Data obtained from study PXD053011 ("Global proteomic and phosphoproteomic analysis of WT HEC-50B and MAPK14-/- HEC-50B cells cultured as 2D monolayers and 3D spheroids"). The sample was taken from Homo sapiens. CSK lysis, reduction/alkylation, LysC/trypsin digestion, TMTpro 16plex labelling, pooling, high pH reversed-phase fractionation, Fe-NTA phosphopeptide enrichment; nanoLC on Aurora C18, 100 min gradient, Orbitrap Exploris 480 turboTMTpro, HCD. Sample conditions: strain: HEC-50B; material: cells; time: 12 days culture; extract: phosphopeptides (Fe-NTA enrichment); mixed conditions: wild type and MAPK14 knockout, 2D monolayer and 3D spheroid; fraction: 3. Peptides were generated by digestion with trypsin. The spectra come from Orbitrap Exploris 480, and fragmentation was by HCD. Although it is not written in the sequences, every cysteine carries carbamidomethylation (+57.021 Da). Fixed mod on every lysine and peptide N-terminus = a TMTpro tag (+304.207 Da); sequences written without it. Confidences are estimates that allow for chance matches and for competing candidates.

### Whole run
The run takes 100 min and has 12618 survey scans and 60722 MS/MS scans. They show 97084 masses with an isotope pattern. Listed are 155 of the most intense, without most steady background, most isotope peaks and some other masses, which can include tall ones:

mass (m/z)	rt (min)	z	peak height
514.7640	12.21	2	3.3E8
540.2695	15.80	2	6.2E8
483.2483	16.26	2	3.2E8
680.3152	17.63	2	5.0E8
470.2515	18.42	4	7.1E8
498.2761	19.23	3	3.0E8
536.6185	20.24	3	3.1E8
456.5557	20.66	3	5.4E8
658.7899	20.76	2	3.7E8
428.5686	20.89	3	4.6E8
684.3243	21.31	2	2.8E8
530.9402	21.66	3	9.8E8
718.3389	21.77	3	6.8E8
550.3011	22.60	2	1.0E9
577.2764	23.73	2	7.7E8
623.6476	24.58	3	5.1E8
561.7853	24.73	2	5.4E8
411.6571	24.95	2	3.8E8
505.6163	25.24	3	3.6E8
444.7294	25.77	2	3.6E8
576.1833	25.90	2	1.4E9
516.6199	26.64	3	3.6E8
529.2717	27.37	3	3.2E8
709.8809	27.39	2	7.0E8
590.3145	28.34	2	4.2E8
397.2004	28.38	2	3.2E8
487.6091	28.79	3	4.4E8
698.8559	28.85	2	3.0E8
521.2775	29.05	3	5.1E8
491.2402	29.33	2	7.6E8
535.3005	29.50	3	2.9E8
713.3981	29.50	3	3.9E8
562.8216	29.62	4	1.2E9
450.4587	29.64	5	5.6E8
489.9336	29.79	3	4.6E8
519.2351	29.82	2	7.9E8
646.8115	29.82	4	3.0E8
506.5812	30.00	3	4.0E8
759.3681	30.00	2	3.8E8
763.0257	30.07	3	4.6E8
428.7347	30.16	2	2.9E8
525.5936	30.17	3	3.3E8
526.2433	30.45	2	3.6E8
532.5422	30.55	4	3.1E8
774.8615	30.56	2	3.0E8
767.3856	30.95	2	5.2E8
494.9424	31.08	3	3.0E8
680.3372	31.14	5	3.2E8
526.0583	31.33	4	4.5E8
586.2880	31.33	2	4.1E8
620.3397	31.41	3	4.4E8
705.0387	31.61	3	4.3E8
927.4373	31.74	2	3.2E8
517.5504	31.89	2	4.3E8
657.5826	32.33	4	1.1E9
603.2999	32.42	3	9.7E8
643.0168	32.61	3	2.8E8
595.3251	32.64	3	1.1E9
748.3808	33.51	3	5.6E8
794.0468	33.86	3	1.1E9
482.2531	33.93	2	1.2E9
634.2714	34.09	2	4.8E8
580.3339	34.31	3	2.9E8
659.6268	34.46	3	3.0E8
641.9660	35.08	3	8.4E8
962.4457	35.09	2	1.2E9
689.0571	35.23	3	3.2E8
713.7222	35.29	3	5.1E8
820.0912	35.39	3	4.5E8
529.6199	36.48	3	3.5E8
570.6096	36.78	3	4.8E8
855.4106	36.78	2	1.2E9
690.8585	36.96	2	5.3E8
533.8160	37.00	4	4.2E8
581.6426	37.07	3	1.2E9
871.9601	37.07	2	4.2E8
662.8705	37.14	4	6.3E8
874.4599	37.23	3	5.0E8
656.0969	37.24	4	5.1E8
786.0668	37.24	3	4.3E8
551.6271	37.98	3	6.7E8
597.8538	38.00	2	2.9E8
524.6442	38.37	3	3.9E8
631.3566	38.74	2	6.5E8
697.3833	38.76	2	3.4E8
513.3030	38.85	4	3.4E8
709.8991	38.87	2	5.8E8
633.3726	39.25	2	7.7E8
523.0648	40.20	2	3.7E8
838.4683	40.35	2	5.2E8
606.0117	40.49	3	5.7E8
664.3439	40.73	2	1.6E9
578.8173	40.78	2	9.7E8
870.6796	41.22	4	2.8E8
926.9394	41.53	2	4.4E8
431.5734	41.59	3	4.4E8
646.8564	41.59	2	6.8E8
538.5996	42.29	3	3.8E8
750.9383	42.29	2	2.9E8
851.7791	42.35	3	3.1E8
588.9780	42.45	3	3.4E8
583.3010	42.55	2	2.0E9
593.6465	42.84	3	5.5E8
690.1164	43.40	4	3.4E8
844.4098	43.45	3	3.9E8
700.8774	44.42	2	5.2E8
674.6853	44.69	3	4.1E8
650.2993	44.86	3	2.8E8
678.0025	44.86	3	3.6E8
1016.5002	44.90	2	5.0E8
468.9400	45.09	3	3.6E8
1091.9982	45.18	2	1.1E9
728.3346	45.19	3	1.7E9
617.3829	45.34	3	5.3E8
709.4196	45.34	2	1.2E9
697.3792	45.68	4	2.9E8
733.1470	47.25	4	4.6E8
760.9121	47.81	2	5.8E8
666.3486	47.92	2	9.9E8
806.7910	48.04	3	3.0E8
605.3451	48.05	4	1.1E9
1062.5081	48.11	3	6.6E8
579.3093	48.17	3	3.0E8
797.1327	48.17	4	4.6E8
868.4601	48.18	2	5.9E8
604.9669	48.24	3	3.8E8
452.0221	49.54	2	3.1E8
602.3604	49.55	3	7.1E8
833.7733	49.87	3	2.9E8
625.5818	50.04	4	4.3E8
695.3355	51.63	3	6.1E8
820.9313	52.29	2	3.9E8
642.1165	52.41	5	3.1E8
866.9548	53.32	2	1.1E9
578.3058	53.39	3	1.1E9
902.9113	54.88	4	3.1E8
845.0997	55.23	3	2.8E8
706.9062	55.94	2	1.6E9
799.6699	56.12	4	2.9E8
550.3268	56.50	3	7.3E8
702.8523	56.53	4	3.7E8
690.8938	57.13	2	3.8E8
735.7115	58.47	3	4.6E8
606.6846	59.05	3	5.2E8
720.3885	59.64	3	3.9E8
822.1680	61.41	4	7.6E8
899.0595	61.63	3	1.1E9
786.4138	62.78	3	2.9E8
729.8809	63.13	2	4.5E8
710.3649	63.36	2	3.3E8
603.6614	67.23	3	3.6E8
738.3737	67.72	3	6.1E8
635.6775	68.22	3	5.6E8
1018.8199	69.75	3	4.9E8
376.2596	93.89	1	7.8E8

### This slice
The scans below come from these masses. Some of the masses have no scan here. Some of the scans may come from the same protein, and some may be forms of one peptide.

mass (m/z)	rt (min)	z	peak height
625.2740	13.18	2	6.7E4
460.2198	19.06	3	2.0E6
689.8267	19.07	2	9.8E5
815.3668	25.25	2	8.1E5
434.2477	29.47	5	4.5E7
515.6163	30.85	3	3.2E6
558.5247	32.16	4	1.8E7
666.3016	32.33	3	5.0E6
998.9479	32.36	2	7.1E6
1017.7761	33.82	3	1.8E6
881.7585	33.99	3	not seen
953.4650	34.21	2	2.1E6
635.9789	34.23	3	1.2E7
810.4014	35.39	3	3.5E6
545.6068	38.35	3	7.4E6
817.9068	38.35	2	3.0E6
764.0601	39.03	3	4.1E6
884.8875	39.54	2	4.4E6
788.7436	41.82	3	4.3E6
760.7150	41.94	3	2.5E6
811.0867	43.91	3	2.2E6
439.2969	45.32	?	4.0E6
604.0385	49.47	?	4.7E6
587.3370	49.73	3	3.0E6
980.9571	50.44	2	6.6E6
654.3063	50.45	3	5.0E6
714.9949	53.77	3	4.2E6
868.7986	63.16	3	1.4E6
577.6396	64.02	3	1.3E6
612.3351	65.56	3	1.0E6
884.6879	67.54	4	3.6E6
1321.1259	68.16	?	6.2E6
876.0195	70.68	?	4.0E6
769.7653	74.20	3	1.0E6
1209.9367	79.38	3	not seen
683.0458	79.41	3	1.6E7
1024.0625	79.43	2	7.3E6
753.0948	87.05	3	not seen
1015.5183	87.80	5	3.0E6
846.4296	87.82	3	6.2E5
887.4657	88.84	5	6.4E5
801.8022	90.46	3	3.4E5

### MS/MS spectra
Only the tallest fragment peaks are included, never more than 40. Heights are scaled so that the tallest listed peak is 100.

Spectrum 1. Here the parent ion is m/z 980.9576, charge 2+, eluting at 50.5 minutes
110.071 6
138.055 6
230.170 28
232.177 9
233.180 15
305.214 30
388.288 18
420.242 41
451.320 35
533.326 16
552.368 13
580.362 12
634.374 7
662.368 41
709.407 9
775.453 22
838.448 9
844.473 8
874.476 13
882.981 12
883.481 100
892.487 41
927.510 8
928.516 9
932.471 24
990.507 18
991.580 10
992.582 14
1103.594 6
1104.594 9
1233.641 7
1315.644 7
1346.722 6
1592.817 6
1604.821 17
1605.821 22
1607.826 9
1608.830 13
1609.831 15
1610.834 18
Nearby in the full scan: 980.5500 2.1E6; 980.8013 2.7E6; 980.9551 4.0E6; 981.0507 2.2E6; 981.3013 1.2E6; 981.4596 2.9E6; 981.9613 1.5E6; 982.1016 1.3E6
Interpreted peaks:
  305.214 intact tag
  420.242 b1
  451.320 y1
  533.326 b2
  580.362 y2
  634.374 a3
  662.368 b3
  709.407 y3
  775.453 b4
  838.448 y4
  844.473 b5-H3PO4
Plausible peptides:
1. DIEIS[Phospho]T[Phospho]EEEK: high

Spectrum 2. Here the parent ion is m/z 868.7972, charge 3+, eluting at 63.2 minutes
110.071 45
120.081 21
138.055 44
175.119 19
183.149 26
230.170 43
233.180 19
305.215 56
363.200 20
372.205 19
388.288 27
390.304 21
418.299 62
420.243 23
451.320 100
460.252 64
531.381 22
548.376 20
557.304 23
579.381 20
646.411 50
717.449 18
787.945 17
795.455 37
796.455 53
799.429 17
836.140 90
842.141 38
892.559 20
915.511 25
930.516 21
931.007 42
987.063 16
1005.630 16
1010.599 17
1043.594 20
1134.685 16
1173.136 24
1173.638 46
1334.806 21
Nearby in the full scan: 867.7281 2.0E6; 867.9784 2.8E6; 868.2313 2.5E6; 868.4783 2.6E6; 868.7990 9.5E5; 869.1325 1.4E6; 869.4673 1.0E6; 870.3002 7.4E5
Interpreted peaks:
  175.119 y1
  305.215 intact tag
  363.200 y3
  390.304 a1
  418.299 b1
  460.252 y4
  531.381 b2
  646.411 b3
  717.449 b4
  787.945 y11-NH3^2
  796.455 y11^2
  836.140 prec-H3PO4^3
  892.559 y5
  915.511 b6-H3PO4
  931.007 y14-H3PO4^2
  1134.685 y7
  1334.806 y9
Plausible peptides:
1. ILDAT[Phospho]DQESLELKPTSR: high

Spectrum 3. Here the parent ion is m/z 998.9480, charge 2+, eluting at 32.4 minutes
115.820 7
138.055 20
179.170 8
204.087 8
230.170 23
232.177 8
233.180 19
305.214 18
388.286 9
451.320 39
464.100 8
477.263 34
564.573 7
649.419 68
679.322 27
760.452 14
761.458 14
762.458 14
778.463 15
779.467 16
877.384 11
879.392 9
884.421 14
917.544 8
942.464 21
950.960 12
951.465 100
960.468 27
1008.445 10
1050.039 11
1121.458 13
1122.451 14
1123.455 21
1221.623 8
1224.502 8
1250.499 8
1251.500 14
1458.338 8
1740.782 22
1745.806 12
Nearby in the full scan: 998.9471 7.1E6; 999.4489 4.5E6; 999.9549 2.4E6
Interpreted peaks:
  305.214 intact tag
  451.320 y1
  477.263 b2
  649.419 y3
  679.322 b4
  760.452 y4-H2O
  778.463 y4
  877.384 b6-H3PO4
  1121.458 b8-H3PO4
  1250.499 b9-H3PO4
Plausible peptides:
1. GDSDS[Phospho]EEDEPTK: fairly high

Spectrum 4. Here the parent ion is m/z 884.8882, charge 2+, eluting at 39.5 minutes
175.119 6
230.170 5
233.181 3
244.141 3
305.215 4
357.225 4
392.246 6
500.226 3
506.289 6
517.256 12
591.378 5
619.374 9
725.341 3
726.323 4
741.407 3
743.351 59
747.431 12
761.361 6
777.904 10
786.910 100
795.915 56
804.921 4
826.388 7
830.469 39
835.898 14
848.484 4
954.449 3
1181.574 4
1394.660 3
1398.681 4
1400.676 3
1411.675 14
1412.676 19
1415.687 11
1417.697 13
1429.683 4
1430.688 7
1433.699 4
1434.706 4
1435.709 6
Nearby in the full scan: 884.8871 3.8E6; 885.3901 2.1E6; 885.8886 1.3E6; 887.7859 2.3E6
Interpreted peaks:
  175.119 y1
  244.141 y2-H3PO4
  305.215 intact tag
  357.225 y3-H3PO4
  392.246 b1
  506.289 b3
  517.256 y4-H3PO4
  591.378 a4
  619.374 b4
  743.351 y6-H3PO4
  747.431 b5
  830.469 b6-H3PO4
  835.898 prec-H3PO4^2
Plausible peptides:
1. SGGLQT[Phospho]PECLS[Phospho]R: high

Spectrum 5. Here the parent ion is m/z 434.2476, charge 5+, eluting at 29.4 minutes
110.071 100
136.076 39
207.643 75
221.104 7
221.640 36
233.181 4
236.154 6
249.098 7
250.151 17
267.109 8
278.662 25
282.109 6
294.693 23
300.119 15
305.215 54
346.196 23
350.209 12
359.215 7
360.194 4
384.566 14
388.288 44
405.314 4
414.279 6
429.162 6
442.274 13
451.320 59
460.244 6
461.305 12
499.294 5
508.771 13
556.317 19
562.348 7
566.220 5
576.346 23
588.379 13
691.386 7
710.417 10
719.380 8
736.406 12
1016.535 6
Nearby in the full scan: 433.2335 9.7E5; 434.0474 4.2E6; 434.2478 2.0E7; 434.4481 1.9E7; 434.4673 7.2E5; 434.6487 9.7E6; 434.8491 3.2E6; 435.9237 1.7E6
Interpreted peaks:
  110.071 imm. H
  136.076 imm. Y
  221.640 b1^2
  249.098 int. EH-H2O
  250.151 b2^2
  267.109 int. EH
  278.662 b3^2
  282.109 int. PSD-H2O
  294.693 y2^2
  300.119 int. PSD
  305.215 intact tag
  350.209 y3-H2O^2
  359.215 y3^2
  360.194 b4^2
  384.566 b5^3
  414.279 a1
  429.162 int. PSDE
  442.274 b1
  451.320 y1
  460.244 y5^2
  499.294 b2
  508.771 y6^2
  556.317 b3
  566.220 int. PSDEH
  576.346 b5^2
  588.379 y2
  691.386 a4
  710.417 int. GGYK
  719.380 b4
  1016.535 y6
Plausible peptides:
1. HGGYKPSDEHK: high

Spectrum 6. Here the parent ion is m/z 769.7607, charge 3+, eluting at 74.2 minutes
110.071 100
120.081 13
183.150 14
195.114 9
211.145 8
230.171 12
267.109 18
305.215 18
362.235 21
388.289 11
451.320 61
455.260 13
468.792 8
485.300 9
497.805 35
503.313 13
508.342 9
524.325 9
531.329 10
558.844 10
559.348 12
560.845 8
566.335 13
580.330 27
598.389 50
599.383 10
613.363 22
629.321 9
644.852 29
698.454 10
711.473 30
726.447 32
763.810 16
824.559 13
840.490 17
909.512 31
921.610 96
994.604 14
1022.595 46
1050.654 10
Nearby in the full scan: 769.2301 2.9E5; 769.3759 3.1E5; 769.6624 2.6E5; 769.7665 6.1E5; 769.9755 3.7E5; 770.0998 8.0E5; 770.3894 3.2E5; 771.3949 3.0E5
Interpreted peaks:
  110.071 imm. H
  120.081 imm. F
  183.150 int. PL-CO
  195.114 int. PP
  211.145 int. PL
  267.109 int. HE
  305.215 intact tag
  362.235 b1
  451.320 y1
  580.330 b9-H3PO4^2
  598.389 y2
  613.363 b4
  629.321 b9^2
  644.852 b10-H3PO4^2
  698.454 a5
  711.473 y3
  726.447 b5
  824.559 y4
  840.490 b6
  909.512 b7-H3PO4
  921.610 y5
  1022.595 b8-H3PO4
  1050.654 y6
Plausible peptides:
1. GPPGLNS[Phospho]IHEPLLFK: high

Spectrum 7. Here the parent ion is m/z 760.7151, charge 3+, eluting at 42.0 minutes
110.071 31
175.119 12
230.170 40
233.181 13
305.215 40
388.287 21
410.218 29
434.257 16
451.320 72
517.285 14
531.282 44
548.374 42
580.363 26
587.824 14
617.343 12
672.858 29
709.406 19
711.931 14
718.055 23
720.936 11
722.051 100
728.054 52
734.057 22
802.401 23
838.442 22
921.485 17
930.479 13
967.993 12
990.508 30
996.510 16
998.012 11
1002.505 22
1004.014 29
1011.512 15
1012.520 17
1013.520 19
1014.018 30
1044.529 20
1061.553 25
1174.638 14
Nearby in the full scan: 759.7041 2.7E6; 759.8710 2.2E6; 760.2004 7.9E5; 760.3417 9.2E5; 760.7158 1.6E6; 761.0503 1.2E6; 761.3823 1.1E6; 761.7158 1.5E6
Relative to scan 1, the neutral mass is about 319.22 Da heavier. Shared peaks include scan 1's y1, y2, y3 and y4.
Interpreted peaks:
  305.215 intact tag
  410.218 b4^2
  434.257 b1
  451.320 y1
  531.282 b6^2
  580.363 y2
  587.824 b7^2
  672.858 b9-H3PO4^2
  709.406 y3
  728.054 prec-H3PO4^3
  802.401 b4-NH3
  838.442 y4
  921.485 y5-H3PO4
  1044.529 b6-NH3
  1061.553 b6
  1174.638 b7
Plausible peptides:
1. ENRDIEIST[Phospho]EEEK: medium
2. ENRDIEIS[Phospho]TEEEK: very low
The doubt is over which residue is modified.

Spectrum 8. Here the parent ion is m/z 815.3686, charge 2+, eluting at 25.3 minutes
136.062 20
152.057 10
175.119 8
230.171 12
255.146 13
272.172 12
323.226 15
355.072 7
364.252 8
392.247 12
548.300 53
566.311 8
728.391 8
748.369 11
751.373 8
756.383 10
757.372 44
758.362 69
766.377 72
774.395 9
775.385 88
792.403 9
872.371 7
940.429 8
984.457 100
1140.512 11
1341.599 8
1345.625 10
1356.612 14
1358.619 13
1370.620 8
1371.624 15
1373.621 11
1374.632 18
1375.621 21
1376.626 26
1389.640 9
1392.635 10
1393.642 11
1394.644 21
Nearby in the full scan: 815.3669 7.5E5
Interpreted peaks:
  175.119 y1
  255.146 y2-NH3
  272.172 y2
  364.252 a1
  392.247 b1
  548.300 b3-H3PO4
  758.362 y7
  766.377 prec-H3PO4^2
  774.395 b5-H3PO4
  872.371 b5
  984.457 y9
  1140.512 y11-H3PO4
Plausible peptides:
1. SSS[Phospho]PEPACGTPR: medium
2. SS[Phospho]SPEPACGTPR: very low
The doubt is over which residue is modified.

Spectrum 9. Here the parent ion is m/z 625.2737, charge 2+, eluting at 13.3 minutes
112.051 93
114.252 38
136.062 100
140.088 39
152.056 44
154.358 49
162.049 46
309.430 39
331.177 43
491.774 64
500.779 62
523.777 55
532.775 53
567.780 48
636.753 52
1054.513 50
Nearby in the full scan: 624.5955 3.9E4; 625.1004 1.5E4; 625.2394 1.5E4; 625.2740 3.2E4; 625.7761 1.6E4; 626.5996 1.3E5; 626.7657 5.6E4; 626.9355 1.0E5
Interpreted peaks: none
Plausible peptides: no reliable match

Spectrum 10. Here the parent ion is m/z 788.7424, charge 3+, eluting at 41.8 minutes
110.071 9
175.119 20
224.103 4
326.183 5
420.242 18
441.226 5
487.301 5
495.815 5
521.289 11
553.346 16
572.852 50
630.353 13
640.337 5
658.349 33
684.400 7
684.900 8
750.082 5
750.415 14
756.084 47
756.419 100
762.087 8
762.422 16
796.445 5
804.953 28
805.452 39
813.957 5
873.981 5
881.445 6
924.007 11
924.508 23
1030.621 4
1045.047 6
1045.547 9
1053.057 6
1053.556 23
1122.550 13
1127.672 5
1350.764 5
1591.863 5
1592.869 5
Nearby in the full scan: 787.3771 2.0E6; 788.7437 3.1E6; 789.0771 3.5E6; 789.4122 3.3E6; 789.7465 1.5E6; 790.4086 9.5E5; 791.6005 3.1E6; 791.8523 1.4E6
Interpreted peaks:
  110.071 imm. H
  175.119 y1
  326.183 y3-NH3
  420.242 b1
  441.226 b6-H2O^2
  487.301 y9-NH3^2
  495.815 y9^2
  521.289 b2
  553.346 y5
  572.852 y11^2
  630.353 a3
  640.337 b3-H2O
  658.349 b3
  684.400 y14-H3PO4^2
  684.900 y14-H3PO4^2 iso1
  756.084 prec-H3PO4^3
  756.419 y16-H3PO4^2
  804.953 y17-H3PO4^2
  805.452 y17-H3PO4^2 iso1
  881.445 b6-H2O
  924.007 y19-H3PO4^2
  924.508 y19-H3PO4^2 iso1
  1030.621 y10-NH3
  1122.550 b9-H3PO4
  1127.672 y11-NH3
Plausible peptides:
1. DTHPGSPGS[Phospho]PGPALRPLPAR: medium
2. DTHPGS[Phospho]PGSPGPALRPLPAR: very low
The doubt is over which residue is modified.

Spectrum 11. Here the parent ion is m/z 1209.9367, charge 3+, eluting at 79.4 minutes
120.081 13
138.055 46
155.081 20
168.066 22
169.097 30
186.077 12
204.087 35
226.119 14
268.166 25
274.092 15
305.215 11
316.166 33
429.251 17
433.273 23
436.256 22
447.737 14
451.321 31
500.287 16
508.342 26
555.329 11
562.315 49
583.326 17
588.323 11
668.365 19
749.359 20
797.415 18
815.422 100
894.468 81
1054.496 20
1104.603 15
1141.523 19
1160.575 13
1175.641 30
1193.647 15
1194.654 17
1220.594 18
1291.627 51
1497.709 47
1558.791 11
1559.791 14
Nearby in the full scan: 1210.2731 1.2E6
Interpreted peaks:
  120.081 imm. F
  155.081 int. PG
  169.097 int. AP
  226.119 int. APG
  268.166 int. PGL
  305.215 intact tag
  316.166 int. PAF
  429.251 int. LPAF
  433.273 b1
  436.256 int. PLAPG
  447.737 y5^2
  451.321 y1
  500.287 int. PAFLA
  508.342 y2
  562.315 b2
  583.326 int. PGLPAF
  668.365 y3
  749.359 y11^2
  797.415 y4
  815.422 b5-H3PO4
  894.468 y5
  1054.496 y6
  1141.523 y7
  1193.647 b9-H3PO4
  1194.654 b9-H3PO4 iso1
  1220.594 b8
  1291.627 b9
  1497.709 y11
  1558.791 b12
  1559.791 b12 iso1
Plausible peptides:
1. QEPSS[Phospho]PPLAPGLPAFLAAPGTTSCPECGK selected as M+2: medium
2. QEPS[Phospho]SPPLAPGLPAFLAAPGTTSCPECGK selected as M+2: very low
The doubt is over which residue is modified.

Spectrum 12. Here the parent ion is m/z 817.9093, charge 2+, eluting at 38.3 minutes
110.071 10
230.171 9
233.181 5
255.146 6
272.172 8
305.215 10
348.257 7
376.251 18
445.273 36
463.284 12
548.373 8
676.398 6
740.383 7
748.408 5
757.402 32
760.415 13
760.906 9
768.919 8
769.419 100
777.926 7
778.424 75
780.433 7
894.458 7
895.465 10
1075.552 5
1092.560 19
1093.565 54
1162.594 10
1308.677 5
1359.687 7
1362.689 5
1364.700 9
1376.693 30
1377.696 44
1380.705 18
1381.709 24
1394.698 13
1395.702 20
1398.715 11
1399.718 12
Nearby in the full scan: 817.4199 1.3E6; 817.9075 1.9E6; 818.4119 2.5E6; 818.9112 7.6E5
Interpreted peaks:
  110.071 imm. H
  255.146 y2-NH3
  272.172 y2
  305.215 intact tag
  348.257 a1
  376.251 b1
  445.273 b2-H3PO4
  757.402 y7
  768.919 prec-H3PO4^2
  780.433 b5-H3PO4
  894.458 y8
  1092.560 y10
Plausible peptides:
1. AS[Phospho]PTHPGLMSPR: high

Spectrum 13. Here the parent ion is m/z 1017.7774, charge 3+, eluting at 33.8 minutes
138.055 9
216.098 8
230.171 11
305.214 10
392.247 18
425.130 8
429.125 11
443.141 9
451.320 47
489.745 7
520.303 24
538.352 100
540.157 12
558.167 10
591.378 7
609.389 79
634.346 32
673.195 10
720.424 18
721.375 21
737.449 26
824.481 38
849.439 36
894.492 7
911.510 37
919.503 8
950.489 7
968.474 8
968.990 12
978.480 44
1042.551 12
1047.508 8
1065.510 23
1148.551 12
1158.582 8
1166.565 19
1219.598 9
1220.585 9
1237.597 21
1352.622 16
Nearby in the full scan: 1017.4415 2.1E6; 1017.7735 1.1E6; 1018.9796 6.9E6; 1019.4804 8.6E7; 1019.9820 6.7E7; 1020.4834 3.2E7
Interpreted peaks:
  216.098 int. SQ
  305.214 intact tag
  392.247 b1
  451.320 y1
  520.303 b2
  538.352 y2
  591.378 y3-H2O
  609.389 y3
  634.346 b3
  720.424 y4-NH3
  721.375 b4
  737.449 y4
  824.481 y5
  849.439 b5
  894.492 y6-NH3
  911.510 y6
  950.489 a6
  978.480 b6
  1042.551 y7
  1047.508 b7-H2O
  1065.510 b7
  1148.551 b8-H2O
  1166.565 b8
  1219.598 b9-H2O
  1237.597 b9
  1352.622 b10
Plausible peptides:
1. SQNSQESTADES[Phospho]EDDMSSQASK selected as M+2: high

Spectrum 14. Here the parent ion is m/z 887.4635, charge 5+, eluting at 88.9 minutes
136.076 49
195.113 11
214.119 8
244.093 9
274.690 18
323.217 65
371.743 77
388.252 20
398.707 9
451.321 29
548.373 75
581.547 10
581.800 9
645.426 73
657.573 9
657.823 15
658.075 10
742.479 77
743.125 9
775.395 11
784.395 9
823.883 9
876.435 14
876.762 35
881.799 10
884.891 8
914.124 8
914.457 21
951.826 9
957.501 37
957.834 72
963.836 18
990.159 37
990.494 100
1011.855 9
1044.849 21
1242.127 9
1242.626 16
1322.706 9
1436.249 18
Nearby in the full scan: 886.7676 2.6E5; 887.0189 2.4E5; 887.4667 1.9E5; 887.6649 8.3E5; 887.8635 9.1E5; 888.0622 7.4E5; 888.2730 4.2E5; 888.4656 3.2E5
Interpreted peaks: none
Plausible peptides: no reliable match

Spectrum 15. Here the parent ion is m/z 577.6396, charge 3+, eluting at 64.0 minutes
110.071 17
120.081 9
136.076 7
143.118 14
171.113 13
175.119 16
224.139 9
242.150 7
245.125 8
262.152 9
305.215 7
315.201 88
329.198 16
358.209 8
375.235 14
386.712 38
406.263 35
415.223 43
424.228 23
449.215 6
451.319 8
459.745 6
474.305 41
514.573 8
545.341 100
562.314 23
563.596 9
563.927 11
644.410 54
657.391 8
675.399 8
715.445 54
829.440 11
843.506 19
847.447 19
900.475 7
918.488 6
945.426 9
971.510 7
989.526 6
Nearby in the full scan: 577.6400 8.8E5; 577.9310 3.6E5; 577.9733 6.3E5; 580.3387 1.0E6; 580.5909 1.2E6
Interpreted peaks:
  143.118 int. AV-CO
  171.113 int. AV
  175.119 y1
  242.150 int. AAV
  245.125 y2-NH3
  262.152 y2
  305.215 intact tag
  358.209 y3-NH3
  375.235 y3
  406.263 b1
  474.305 y4
  545.341 y5
  562.314 b3-H3PO4
  644.410 y6
  675.399 b4-H3PO4
  715.445 y7
  843.506 y9
  847.447 b6-H3PO4
  918.488 b7-H3PO4
  945.426 b6
  989.526 b8-H3PO4
Plausible peptides:
1. TS[Phospho]SLDGAAVAVLSR: low
2. TSS[Phospho]LDGAAVAVLSR: low
The doubt is over which residue is modified.

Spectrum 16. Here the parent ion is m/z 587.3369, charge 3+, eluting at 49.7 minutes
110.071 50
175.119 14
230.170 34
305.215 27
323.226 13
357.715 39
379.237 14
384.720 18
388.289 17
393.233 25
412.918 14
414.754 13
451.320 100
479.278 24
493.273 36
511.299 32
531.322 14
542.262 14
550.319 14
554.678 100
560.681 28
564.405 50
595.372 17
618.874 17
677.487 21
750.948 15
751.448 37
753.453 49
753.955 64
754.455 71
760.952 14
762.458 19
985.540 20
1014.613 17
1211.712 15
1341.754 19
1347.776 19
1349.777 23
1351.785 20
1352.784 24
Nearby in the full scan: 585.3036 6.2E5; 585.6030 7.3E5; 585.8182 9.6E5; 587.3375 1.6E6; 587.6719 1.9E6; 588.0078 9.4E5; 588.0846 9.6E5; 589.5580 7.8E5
Interpreted peaks:
  305.215 intact tag
  357.715 b4-H3PO4^2
  393.233 b5-H3PO4^2
  451.320 y1
  493.273 b7-H3PO4^2
  531.322 b2-NH3
  542.262 b7^2
  554.678 prec-H3PO4^3
  564.405 y2
  677.487 y3
  985.540 b7-H3PO4
  1211.712 b9-H3PO4
Plausible peptides:
1. SRPS[Phospho]AAELLK: high

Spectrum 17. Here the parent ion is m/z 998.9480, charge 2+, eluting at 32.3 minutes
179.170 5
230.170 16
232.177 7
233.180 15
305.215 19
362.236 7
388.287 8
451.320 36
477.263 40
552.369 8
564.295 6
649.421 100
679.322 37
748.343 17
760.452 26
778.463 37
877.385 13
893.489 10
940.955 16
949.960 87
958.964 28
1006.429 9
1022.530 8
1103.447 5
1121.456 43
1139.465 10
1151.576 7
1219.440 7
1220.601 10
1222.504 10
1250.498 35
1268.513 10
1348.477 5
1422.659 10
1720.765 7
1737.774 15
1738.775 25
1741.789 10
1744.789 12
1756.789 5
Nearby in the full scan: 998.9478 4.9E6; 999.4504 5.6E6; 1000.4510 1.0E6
The same precursor as scan 3 and at about the same time. Shared peaks include that scan's b2, b4, y1, y3 and y4.
Interpreted peaks:
  305.215 intact tag
  362.236 b1
  451.320 y1
  477.263 b2
  552.369 y2
  564.295 b3
  649.421 y3
  679.322 b4
  748.343 b5-H3PO4
  760.452 y4-H2O
  778.463 y4
  877.385 b6-H3PO4
  893.489 y5
  949.960 prec-H3PO4^2
  1006.429 b7-H3PO4
  1022.530 y6
  1121.456 b8-H3PO4
  1151.576 y7
  1219.440 b8
  1220.601 y8-H3PO4
  1250.498 b9-H3PO4
  1348.477 b9
  1422.659 y10-H3PO4
Plausible peptides:
1. GDSDS[Phospho]EEDEPTK: high

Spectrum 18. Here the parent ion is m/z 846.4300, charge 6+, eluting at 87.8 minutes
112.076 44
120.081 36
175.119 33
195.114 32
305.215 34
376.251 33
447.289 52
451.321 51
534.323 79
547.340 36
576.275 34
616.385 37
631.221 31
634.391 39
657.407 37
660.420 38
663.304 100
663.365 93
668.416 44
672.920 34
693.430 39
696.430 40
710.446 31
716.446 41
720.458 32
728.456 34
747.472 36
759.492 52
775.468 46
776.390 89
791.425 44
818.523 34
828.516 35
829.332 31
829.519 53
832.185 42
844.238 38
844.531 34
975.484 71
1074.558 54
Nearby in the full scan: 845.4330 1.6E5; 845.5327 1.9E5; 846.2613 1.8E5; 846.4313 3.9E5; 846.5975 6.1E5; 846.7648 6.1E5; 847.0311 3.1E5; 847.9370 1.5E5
Interpreted peaks:
  120.081 imm. F
  175.119 y1
  195.114 int. PP
  305.215 intact tag
  376.251 b1
  447.289 b2
  534.323 b3
  576.275 y5
  663.304 y6
  663.365 b4
  776.390 y7
  791.425 b5
  975.484 y9
  1074.558 y10
Plausible peptides:
1. AASEQQADTSGGDS[Phospho]PKDESKPPFSYAQLIVQAISSAQDR selected as M+1: low
2. AASEQQADTS[Phospho]GGDSPKDESKPPFSYAQLIVQAISSAQDR selected as M+1: very low
3. AASEQQADT[Phospho]SGGDSPKDESKPPFSYAQLIVQAISSAQDR selected as M+1: very low
4. AASEQQADTSGGDSPKDESKPPFS[Phospho]YAQLIVQAISSAQDR selected as M+1: very low
The doubt is over which residue is modified.

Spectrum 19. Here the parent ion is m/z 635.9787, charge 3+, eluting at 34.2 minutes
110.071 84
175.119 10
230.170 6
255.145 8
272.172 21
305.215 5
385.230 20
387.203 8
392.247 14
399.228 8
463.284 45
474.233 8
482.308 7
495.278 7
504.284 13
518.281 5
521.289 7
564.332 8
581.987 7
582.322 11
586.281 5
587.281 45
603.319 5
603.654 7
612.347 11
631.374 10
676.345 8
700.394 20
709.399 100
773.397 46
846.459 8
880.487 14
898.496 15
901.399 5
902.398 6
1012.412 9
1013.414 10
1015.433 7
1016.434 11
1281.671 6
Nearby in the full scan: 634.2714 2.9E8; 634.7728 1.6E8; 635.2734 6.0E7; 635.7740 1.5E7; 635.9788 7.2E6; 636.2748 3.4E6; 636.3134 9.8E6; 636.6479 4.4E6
Interpreted peaks:
  110.071 imm. H
  175.119 y1
  255.145 y2-NH3
  272.172 y2
  305.215 intact tag
  387.203 y7^2
  392.247 b1
  463.284 b2
  518.281 b8-H3PO4^2
  603.319 prec-H3PO4^3
  603.654 prec-H3PO4^3 iso1
  612.347 y6-CH4SO
  631.374 b4
  676.345 y6
  700.394 b5-H3PO4
  709.399 y7-CH4SO
  773.397 y7
  846.459 y8-CH4SO
  898.496 b7-H3PO4
Plausible peptides:
1. SAPAS[Phospho]PTHPGLM[Oxidation]SPR: fairly high

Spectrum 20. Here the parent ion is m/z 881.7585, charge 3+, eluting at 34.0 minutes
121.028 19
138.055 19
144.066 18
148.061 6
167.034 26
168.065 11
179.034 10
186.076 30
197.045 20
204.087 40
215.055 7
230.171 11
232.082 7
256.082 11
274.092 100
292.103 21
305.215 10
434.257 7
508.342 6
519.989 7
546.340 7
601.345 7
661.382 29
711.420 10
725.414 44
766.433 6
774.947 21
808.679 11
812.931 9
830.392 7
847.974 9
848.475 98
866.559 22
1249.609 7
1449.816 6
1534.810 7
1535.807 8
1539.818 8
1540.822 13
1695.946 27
Interpreted peaks:
  138.055 oxonium HexNAc fragment
  144.066 oxonium HexNAc fragment
  148.061 y1
  168.065 oxonium HexNAc-2H2O
  186.076 oxonium HexNAc-H2O
  204.087 oxonium HexNAc
  274.092 oxonium NeuAc-H2O
  292.103 oxonium NeuAc
  305.215 intact tag
  434.257 b1
  546.340 b4^2
  661.382 b6^2
  725.414 b7^2
  766.433 b8-NH3^2
  774.947 b8^2
  830.392 y7
  848.475 Y0^2
  866.559 b2
  1449.816 b7
  1695.946 Y0
Plausible peptides:
1. EKPQT[Glycan:O-HexNAc1Hex1NeuAc2]EQVE: fairly high

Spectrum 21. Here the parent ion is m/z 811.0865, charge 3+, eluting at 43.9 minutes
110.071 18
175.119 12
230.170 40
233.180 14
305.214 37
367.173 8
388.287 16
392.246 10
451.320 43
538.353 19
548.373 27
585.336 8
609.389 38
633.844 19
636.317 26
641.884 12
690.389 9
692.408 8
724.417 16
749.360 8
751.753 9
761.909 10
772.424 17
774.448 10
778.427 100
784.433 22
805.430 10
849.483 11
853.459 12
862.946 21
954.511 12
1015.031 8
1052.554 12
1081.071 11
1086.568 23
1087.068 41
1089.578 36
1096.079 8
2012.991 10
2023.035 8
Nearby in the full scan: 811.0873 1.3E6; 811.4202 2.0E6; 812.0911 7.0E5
Interpreted peaks:
  305.214 intact tag
  392.246 b1
  451.320 y1
  538.353 y2
  609.389 y3
  633.844 b6-H3PO4^2
  636.317 b3
  690.389 b7-H3PO4^2
  724.417 y4
  778.427 prec-H3PO4^3
  805.430 b9-H3PO4^2
  849.483 y10-H3PO4^2
  853.459 y5
  862.946 b10-H3PO4^2
  954.511 y6
Plausible peptides:
1. SEDKES[Phospho]LTEDASK: high

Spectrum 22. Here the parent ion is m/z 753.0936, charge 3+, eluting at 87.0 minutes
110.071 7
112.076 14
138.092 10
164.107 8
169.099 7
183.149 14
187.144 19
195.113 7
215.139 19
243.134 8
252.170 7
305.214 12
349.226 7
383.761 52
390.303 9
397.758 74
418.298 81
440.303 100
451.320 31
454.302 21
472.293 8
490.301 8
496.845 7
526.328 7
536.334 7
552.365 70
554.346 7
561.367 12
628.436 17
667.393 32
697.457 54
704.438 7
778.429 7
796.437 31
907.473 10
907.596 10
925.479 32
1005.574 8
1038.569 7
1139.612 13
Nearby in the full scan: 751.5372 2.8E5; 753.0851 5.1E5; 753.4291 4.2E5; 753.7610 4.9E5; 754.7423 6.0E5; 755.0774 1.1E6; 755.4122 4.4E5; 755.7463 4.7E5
Interpreted peaks:
  187.144 int. IT-CO
  215.139 int. IT
  243.134 int. LE
  305.214 intact tag
  390.303 a1
  418.298 b1
  451.320 y1
  552.365 y2
  628.436 b3
  667.393 y3
  697.457 b4-H3PO4
  778.429 y4-H2O
  796.437 y4
  907.473 y5-H2O
  907.596 b6-H3PO4
  925.479 y5
  1005.574 b6
  1038.569 y6
  1139.612 y7
Plausible peptides:
1. LPLS[Phospho]PIITLEEDTK: high

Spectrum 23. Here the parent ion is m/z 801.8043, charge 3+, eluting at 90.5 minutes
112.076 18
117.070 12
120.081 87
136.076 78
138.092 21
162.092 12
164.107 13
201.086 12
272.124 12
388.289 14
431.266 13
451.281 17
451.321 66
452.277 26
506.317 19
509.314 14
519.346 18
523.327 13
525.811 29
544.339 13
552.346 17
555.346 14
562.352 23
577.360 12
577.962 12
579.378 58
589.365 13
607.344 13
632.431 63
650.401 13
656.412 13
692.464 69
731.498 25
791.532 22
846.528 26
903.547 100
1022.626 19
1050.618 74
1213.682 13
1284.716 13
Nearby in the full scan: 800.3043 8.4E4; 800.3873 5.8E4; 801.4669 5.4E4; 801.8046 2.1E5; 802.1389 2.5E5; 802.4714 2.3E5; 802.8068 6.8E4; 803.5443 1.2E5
Interpreted peaks:
  120.081 imm. F
  136.076 imm. Y
  201.086 int. AE
  272.124 int. VDG
  451.321 y1
  519.346 b2
  562.352 y2-NH3
  579.378 y2
  632.431 b3
  692.464 y3
  731.498 b4
  791.532 y4
  846.528 b5
  903.547 b6
  1022.626 a7
  1050.618 b7
  1213.682 b8
  1284.716 b9
Plausible peptides:
1. TLLVDGFYAAEQVLQK: fairly high

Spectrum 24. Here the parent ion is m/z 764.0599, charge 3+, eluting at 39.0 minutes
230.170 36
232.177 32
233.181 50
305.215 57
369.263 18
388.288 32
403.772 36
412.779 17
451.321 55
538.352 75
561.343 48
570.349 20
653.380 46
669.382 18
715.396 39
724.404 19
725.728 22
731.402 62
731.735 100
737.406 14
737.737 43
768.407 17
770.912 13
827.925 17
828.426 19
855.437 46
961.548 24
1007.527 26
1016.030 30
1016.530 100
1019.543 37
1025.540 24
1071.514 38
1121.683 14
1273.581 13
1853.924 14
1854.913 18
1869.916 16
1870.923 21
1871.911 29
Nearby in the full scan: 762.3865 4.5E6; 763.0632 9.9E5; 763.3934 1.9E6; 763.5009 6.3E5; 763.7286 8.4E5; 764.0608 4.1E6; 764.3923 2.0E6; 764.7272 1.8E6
Interpreted peaks:
  305.215 intact tag
  369.263 b1^2
  403.772 b2-H3PO4^2
  451.321 y1
  538.352 y2
  561.343 b5-H3PO4^2
  653.380 y3
  669.382 b7-H3PO4^2
  731.402 prec-H3PO4^3
  731.735 prec-H3PO4^3 iso1
  768.407 y4
  827.925 b10-H3PO4^2
  828.426 b10-H3PO4^2 iso1
  855.437 y5
  1071.514 y7
  1121.683 b5-H3PO4
  1273.581 y9
Plausible peptides:
1. KS[Phospho]LSDSESDDSK: medium
2. KSLS[Phospho]DSESDDSK: very low
The doubt is over which residue is modified.

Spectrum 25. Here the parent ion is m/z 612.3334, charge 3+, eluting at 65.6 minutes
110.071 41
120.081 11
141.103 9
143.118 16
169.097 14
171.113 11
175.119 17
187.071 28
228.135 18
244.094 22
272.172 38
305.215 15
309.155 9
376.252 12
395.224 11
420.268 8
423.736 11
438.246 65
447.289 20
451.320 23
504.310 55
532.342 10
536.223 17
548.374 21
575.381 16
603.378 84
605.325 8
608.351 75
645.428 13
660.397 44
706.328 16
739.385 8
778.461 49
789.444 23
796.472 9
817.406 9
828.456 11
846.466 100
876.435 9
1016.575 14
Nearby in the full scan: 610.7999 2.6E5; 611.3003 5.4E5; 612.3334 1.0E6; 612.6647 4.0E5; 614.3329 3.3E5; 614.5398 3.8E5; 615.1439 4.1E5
Interpreted peaks:
  143.118 int. GL-CO
  171.113 int. GL
  175.119 y1
  187.071 int. GE
  228.135 int. AGV
  244.094 int. GEG
  272.172 y2
  305.215 intact tag
  376.252 b1
  438.246 y4-H3PO4
  447.289 b2
  504.310 b3
  536.223 y4
  575.381 a4
  603.378 b4
  608.351 y6-H3PO4
  660.397 b5
  706.328 y6
  778.461 y8-H3PO4
  789.444 b6
  828.456 b7-H2O
  846.466 b7
  876.435 y8
  1016.575 b9
Plausible peptides:
1. AAGVGEGLGLGLPS[Phospho]PR: high

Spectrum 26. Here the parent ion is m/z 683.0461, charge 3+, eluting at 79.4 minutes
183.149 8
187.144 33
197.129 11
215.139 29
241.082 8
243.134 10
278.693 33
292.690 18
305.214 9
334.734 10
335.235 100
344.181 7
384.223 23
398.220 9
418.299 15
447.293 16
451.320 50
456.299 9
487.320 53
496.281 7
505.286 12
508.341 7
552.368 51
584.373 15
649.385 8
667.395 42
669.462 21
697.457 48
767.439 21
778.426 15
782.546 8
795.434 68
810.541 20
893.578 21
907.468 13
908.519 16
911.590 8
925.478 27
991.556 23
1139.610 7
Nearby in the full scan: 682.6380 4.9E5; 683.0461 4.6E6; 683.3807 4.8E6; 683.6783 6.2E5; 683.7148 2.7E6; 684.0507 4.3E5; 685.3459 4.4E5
Relative to scan 22, this peptide measures about 210.14 Da lighter. Recurring here: scan 22's b1, y1, y2, y3, y5 and y7. Moved by the same mass: scan 22's b6 to 795.434 (b4 here).
Interpreted peaks:
  187.144 int. IT-CO
  197.129 int. IT-H2O
  215.139 int. IT
  243.134 int. LE
  305.214 intact tag
  344.181 int. TLE
  418.299 b1
  451.320 y1
  487.320 b2-H3PO4
  552.368 y2
  584.373 b3-H3PO4
  649.385 y3-H2O
  667.395 y3
  697.457 b4-H3PO4
  767.439 a4
  778.426 y4-H2O
  795.434 b4
  810.541 b5-H3PO4
  907.468 y5-H2O
  908.519 b5
  911.590 b6-H3PO4
  925.478 y5
  991.556 b6-H2O
  1139.610 y7
Plausible peptides:
1. LS[Phospho]PIITLEEDTK: high

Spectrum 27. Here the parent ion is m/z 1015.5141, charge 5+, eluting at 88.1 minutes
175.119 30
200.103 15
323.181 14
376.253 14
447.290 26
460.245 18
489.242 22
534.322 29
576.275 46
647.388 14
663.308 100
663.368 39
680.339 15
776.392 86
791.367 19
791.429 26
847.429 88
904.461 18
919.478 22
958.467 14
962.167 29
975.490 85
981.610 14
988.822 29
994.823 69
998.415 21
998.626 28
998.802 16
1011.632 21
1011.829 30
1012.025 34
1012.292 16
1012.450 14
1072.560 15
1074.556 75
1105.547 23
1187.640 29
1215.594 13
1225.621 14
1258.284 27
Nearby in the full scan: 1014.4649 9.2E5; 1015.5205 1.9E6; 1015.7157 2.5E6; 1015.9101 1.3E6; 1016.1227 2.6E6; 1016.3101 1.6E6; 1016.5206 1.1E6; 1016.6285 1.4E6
Interpreted peaks:
  175.119 y1
  200.103 int. QA
  376.253 b1
  447.290 b2
  489.242 y4
  534.322 b3
  576.275 y5
  663.308 y6
  663.368 b4
  776.392 y7
  791.429 b5
  847.429 y8
  919.478 b6
  958.467 y9-NH3
  975.490 y9
  994.823 b20^3
  1074.556 y10
  1105.547 b8
  1187.640 y11
  1215.594 b26^3
  1258.284 b27^3
Plausible peptides:
1. AASEQQADTSGGDS[Phospho]PKDESKPPFSYAQLIVQAISSAQDR selected as M+1: low
2. AASEQQADTSGGDSPKDESKPPFS[Phospho]YAQLIVQAISSAQDR selected as M+1: very low
3. AASEQQADTS[Phospho]GGDSPKDESKPPFSYAQLIVQAISSAQDR selected as M+1: very low
4. AASEQQADTSGGDSPKDES[Phospho]KPPFSYAQLIVQAISSAQDR selected as M+1: very low
The doubt is over which residue is modified.

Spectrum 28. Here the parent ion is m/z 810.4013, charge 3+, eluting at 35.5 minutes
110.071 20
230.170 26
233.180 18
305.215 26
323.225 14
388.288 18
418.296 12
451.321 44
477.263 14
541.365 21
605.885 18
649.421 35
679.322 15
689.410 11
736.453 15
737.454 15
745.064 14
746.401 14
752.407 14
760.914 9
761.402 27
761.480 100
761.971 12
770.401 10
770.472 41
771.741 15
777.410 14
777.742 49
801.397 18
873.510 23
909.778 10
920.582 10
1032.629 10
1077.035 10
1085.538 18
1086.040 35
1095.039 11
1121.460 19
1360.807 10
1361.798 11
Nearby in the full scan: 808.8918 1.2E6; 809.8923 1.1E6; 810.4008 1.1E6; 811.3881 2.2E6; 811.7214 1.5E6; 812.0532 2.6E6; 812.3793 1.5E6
Compared with scan 3, this peptide measures about 432.30 Da heavier. Recurring here: that scan's b2, b4 and y1.
Interpreted peaks:
  305.215 intact tag
  451.321 y1
  477.263 b2
  541.365 y4^2
  605.885 y5^2
  679.322 b4
  777.742 prec-H3PO4^3
  1121.460 b8-H3PO4
Plausible peptides:
1. GDSDS[Phospho]EEDEPTKK: fairly high

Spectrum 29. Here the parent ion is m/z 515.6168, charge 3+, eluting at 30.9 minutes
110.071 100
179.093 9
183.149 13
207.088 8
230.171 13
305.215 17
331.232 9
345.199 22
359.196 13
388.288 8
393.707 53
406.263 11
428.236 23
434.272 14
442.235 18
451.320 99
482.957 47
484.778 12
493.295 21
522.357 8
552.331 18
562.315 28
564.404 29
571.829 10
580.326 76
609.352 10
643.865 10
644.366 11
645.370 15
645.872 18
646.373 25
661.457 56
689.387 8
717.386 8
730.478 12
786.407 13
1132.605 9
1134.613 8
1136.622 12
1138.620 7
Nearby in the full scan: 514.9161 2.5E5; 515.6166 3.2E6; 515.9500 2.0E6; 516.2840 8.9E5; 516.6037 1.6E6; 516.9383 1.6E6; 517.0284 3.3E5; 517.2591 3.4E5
Interpreted peaks:
  110.071 imm. H
  305.215 intact tag
  331.232 y3^2
  359.196 b4^2
  393.707 b5-H3PO4^2
  406.263 b1
  434.272 y5-H3PO4^2
  442.235 b6-H3PO4^2
  451.320 y1
  482.957 prec-H3PO4^3
  493.295 b2
  552.331 a3
  562.315 b3-H2O
  564.404 y2
  580.326 b3
  661.457 y3
  689.387 a4
  717.386 b4
  730.478 y4-H3PO4
  786.407 b5-H3PO4
Plausible peptides:
1. TSSHS[Phospho]PIK: high

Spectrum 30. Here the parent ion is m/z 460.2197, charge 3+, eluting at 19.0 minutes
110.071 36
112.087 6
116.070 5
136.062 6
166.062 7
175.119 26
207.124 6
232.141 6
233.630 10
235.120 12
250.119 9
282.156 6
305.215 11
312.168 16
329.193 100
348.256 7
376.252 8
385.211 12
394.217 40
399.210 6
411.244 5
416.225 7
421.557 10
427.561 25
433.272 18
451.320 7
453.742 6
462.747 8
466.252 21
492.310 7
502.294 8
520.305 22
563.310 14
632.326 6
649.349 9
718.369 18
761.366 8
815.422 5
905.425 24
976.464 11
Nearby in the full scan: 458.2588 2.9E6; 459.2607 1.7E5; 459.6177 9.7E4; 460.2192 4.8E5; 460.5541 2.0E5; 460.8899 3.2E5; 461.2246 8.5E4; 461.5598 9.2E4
Interpreted peaks:
  110.071 imm. H
  112.087 imm. R-NH3
  175.119 y1
  207.124 int. PH-CO
  232.141 y2
  233.630 y4^2
  235.120 int. PH
  282.156 y5^2
  305.215 intact tag
  312.168 y3-NH3
  329.193 y3
  348.256 a1
  376.252 b1
  427.561 prec-H3PO4^3
  433.272 b2
  466.252 y4
  492.310 a3
  502.294 b3-H2O
  520.305 b3
  563.310 y5
  632.326 y6-H3PO4
  649.349 b4
  718.369 b5-H3PO4
  761.366 y7-H3PO4
  815.422 b6-H3PO4
  905.425 y9-H3PO4
Plausible peptides:
1. AGSES[Phospho]PHPGR: high

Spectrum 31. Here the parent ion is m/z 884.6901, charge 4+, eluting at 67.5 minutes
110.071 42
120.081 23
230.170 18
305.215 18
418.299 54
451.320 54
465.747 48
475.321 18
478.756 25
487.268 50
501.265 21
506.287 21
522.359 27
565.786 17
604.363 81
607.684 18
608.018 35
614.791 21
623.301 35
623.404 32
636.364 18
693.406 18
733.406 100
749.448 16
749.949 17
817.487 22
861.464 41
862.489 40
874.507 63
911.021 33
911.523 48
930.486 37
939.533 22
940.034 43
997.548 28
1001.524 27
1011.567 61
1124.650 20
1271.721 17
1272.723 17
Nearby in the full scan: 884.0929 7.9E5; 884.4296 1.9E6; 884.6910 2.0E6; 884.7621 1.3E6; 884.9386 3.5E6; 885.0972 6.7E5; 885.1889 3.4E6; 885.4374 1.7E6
Interpreted peaks:
  110.071 imm. H
  120.081 imm. F
  305.215 intact tag
  418.299 b1
  451.320 y1
  475.321 b2
  506.287 y7^2
  522.359 y2
  604.363 b3
  607.684 y14^3
  608.018 y14^3 iso1
  623.404 y3
  636.364 y9^2
  733.406 b4
  749.448 y11^2
  749.949 y11^2 iso1
  817.487 y5
  861.464 b5
  862.489 y13^2
  874.507 y6
  911.021 y14^2
  911.523 y14^2 iso1
  930.486 b6-H3PO4
  939.533 y15^2
  940.034 y15^2 iso1
  1001.524 b7-H3PO4
  1011.567 y7
  1124.650 y8
  1271.721 y9
  1272.723 y9 iso1
Plausible peptides:
1. IGEEQS[Phospho]AEDAEDGPPELLFIHGGHTAK: high

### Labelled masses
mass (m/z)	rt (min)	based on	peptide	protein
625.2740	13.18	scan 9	unknown	-
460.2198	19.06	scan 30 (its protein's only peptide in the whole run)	AGSES[Phospho]PHPGR	NCKAP5L (rests on one peptide)
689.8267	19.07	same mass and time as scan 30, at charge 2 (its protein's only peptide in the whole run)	AGSES[Phospho]PHPGR	NCKAP5L (rests on one peptide)
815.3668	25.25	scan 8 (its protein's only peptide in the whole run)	SSS[Phospho]PEPACGTPR (site uncertain)	C1orf216 (rests on one peptide)
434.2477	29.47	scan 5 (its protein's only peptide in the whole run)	HGGYKPSDEHK	CKB (rests on one peptide)
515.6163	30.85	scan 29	TSSHS[Phospho]PIK	NHSL2
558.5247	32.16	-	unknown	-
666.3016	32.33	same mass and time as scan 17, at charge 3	GDSDS[Phospho]EEDEPTK	PRCC
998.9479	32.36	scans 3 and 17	GDSDS[Phospho]EEDEPTK	PRCC
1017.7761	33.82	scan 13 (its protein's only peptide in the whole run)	SQNSQESTADES[Phospho]EDDMSSQASK selected as M+2	FANCD2 (rests on one peptide)
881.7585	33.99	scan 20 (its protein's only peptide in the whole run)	EKPQT[Glycan:O-HexNAc1Hex1NeuAc2]EQVE	TPST1 (rests on one peptide)
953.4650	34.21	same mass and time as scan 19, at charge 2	SAPAS[Phospho]PTHPGLM[Oxidation]SPR	FOXK1
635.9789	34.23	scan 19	SAPAS[Phospho]PTHPGLM[Oxidation]SPR	FOXK1
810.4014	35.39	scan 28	GDSDS[Phospho]EEDEPTKK	PRCC
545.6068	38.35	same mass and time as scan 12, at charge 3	AS[Phospho]PTHPGLMSPR	FOXK1
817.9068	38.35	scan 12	AS[Phospho]PTHPGLMSPR	FOXK1
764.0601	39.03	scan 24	KS[Phospho]LSDSESDDSK (site uncertain)	CBX3
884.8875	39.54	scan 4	SGGLQT[Phospho]PECLS[Phospho]R	FOXK1
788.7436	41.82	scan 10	DTHPGSPGS[Phospho]PGPALRPLPAR (site uncertain)	ZNF444
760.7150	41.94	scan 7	ENRDIEIST[Phospho]EEEK (site uncertain)	LARP7
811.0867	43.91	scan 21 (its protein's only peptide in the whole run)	SEDKES[Phospho]LTEDASK	FANCD2 (rests on one peptide)
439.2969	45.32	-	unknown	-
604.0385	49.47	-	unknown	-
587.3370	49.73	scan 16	SRPS[Phospho]AAELLK	NHSL2
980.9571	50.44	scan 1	DIEIS[Phospho]T[Phospho]EEEK	LARP7
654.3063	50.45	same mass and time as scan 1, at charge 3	DIEIS[Phospho]T[Phospho]EEEK	LARP7
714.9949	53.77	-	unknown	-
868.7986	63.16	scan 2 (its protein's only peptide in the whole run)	ILDAT[Phospho]DQESLELKPTSR	KIAA0319L (rests on one peptide)
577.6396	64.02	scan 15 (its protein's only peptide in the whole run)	TS[Phospho]SLDGAAVAVLSR (site uncertain)	ARHGAP22 (rests on one peptide)
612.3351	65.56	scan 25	AAGVGEGLGLGLPS[Phospho]PR	PRCC
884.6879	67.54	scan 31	IGEEQS[Phospho]AEDAEDGPPELLFIHGGHTAK	RBBP7
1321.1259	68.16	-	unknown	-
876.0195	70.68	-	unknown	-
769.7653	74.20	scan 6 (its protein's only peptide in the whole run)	GPPGLNS[Phospho]IHEPLLFK	LRRC4B (rests on one peptide)
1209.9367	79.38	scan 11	QEPSS[Phospho]PPLAPGLPAFLAAPGTTSCPECGK selected as M+2 (site uncertain)	ZNF444
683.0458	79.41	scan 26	LS[Phospho]PIITLEEDTK	NHSL2
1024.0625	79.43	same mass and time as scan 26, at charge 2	LS[Phospho]PIITLEEDTK	NHSL2
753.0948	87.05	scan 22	LPLS[Phospho]PIITLEEDTK	NHSL2
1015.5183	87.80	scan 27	AASEQQADTSGGDS[Phospho]PKDESKPPFSYAQLIVQAISSAQDR selected as M+1 (site uncertain)	FOXK1
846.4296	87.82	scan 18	AASEQQADTSGGDS[Phospho]PKDESKPPFSYAQLIVQAISSAQDR selected as M+1 (only a guess)	FOXK1, if the peptide is right
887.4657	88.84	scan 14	unknown	-
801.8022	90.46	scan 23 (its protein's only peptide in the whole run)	TLLVDGFYAAEQVLQK	TMLHE (rests on one peptide)

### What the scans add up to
- Scans 1 and 7: 2 peptides of La-related protein 7 (LARP7, Q4G0J3). These scans cover residues 330-342 of its 582 residues.
- Scans 3, 17, 25 and 28: 3 peptides of Proline-rich protein PRCC (PRCC, Q92733). These scans cover residues 101-116 and 155-167 of its 491 residues.
- Scans 4, 12, 19 and 27: 4 peptides of Forkhead box protein K1 (FOXK1, P85037). These scans cover residues 286-324 and 416-442 of its 733 residues. Scan 18 may belong here too.
- Scans 10 and 11: 2 peptides of Zinc finger protein 444 (ZNF444, Q8N0Y2). These scans cover residues 158-186 and 227-246 of its 327 residues.
- Scans 13 and 21: 2 peptides of Fanconi anemia group D2 protein (FANCD2, Q9BXW9). These scans cover residues 10-22 and 1401-1422 of its 1451 residues.
- Scans 16, 22, 26 and 29: 4 peptides of NHS-like protein 2 (NHSL2, Q5HYW2). These scans cover residues 1031-1044, 1139-1146 and 1191-1200 of its 1225 residues.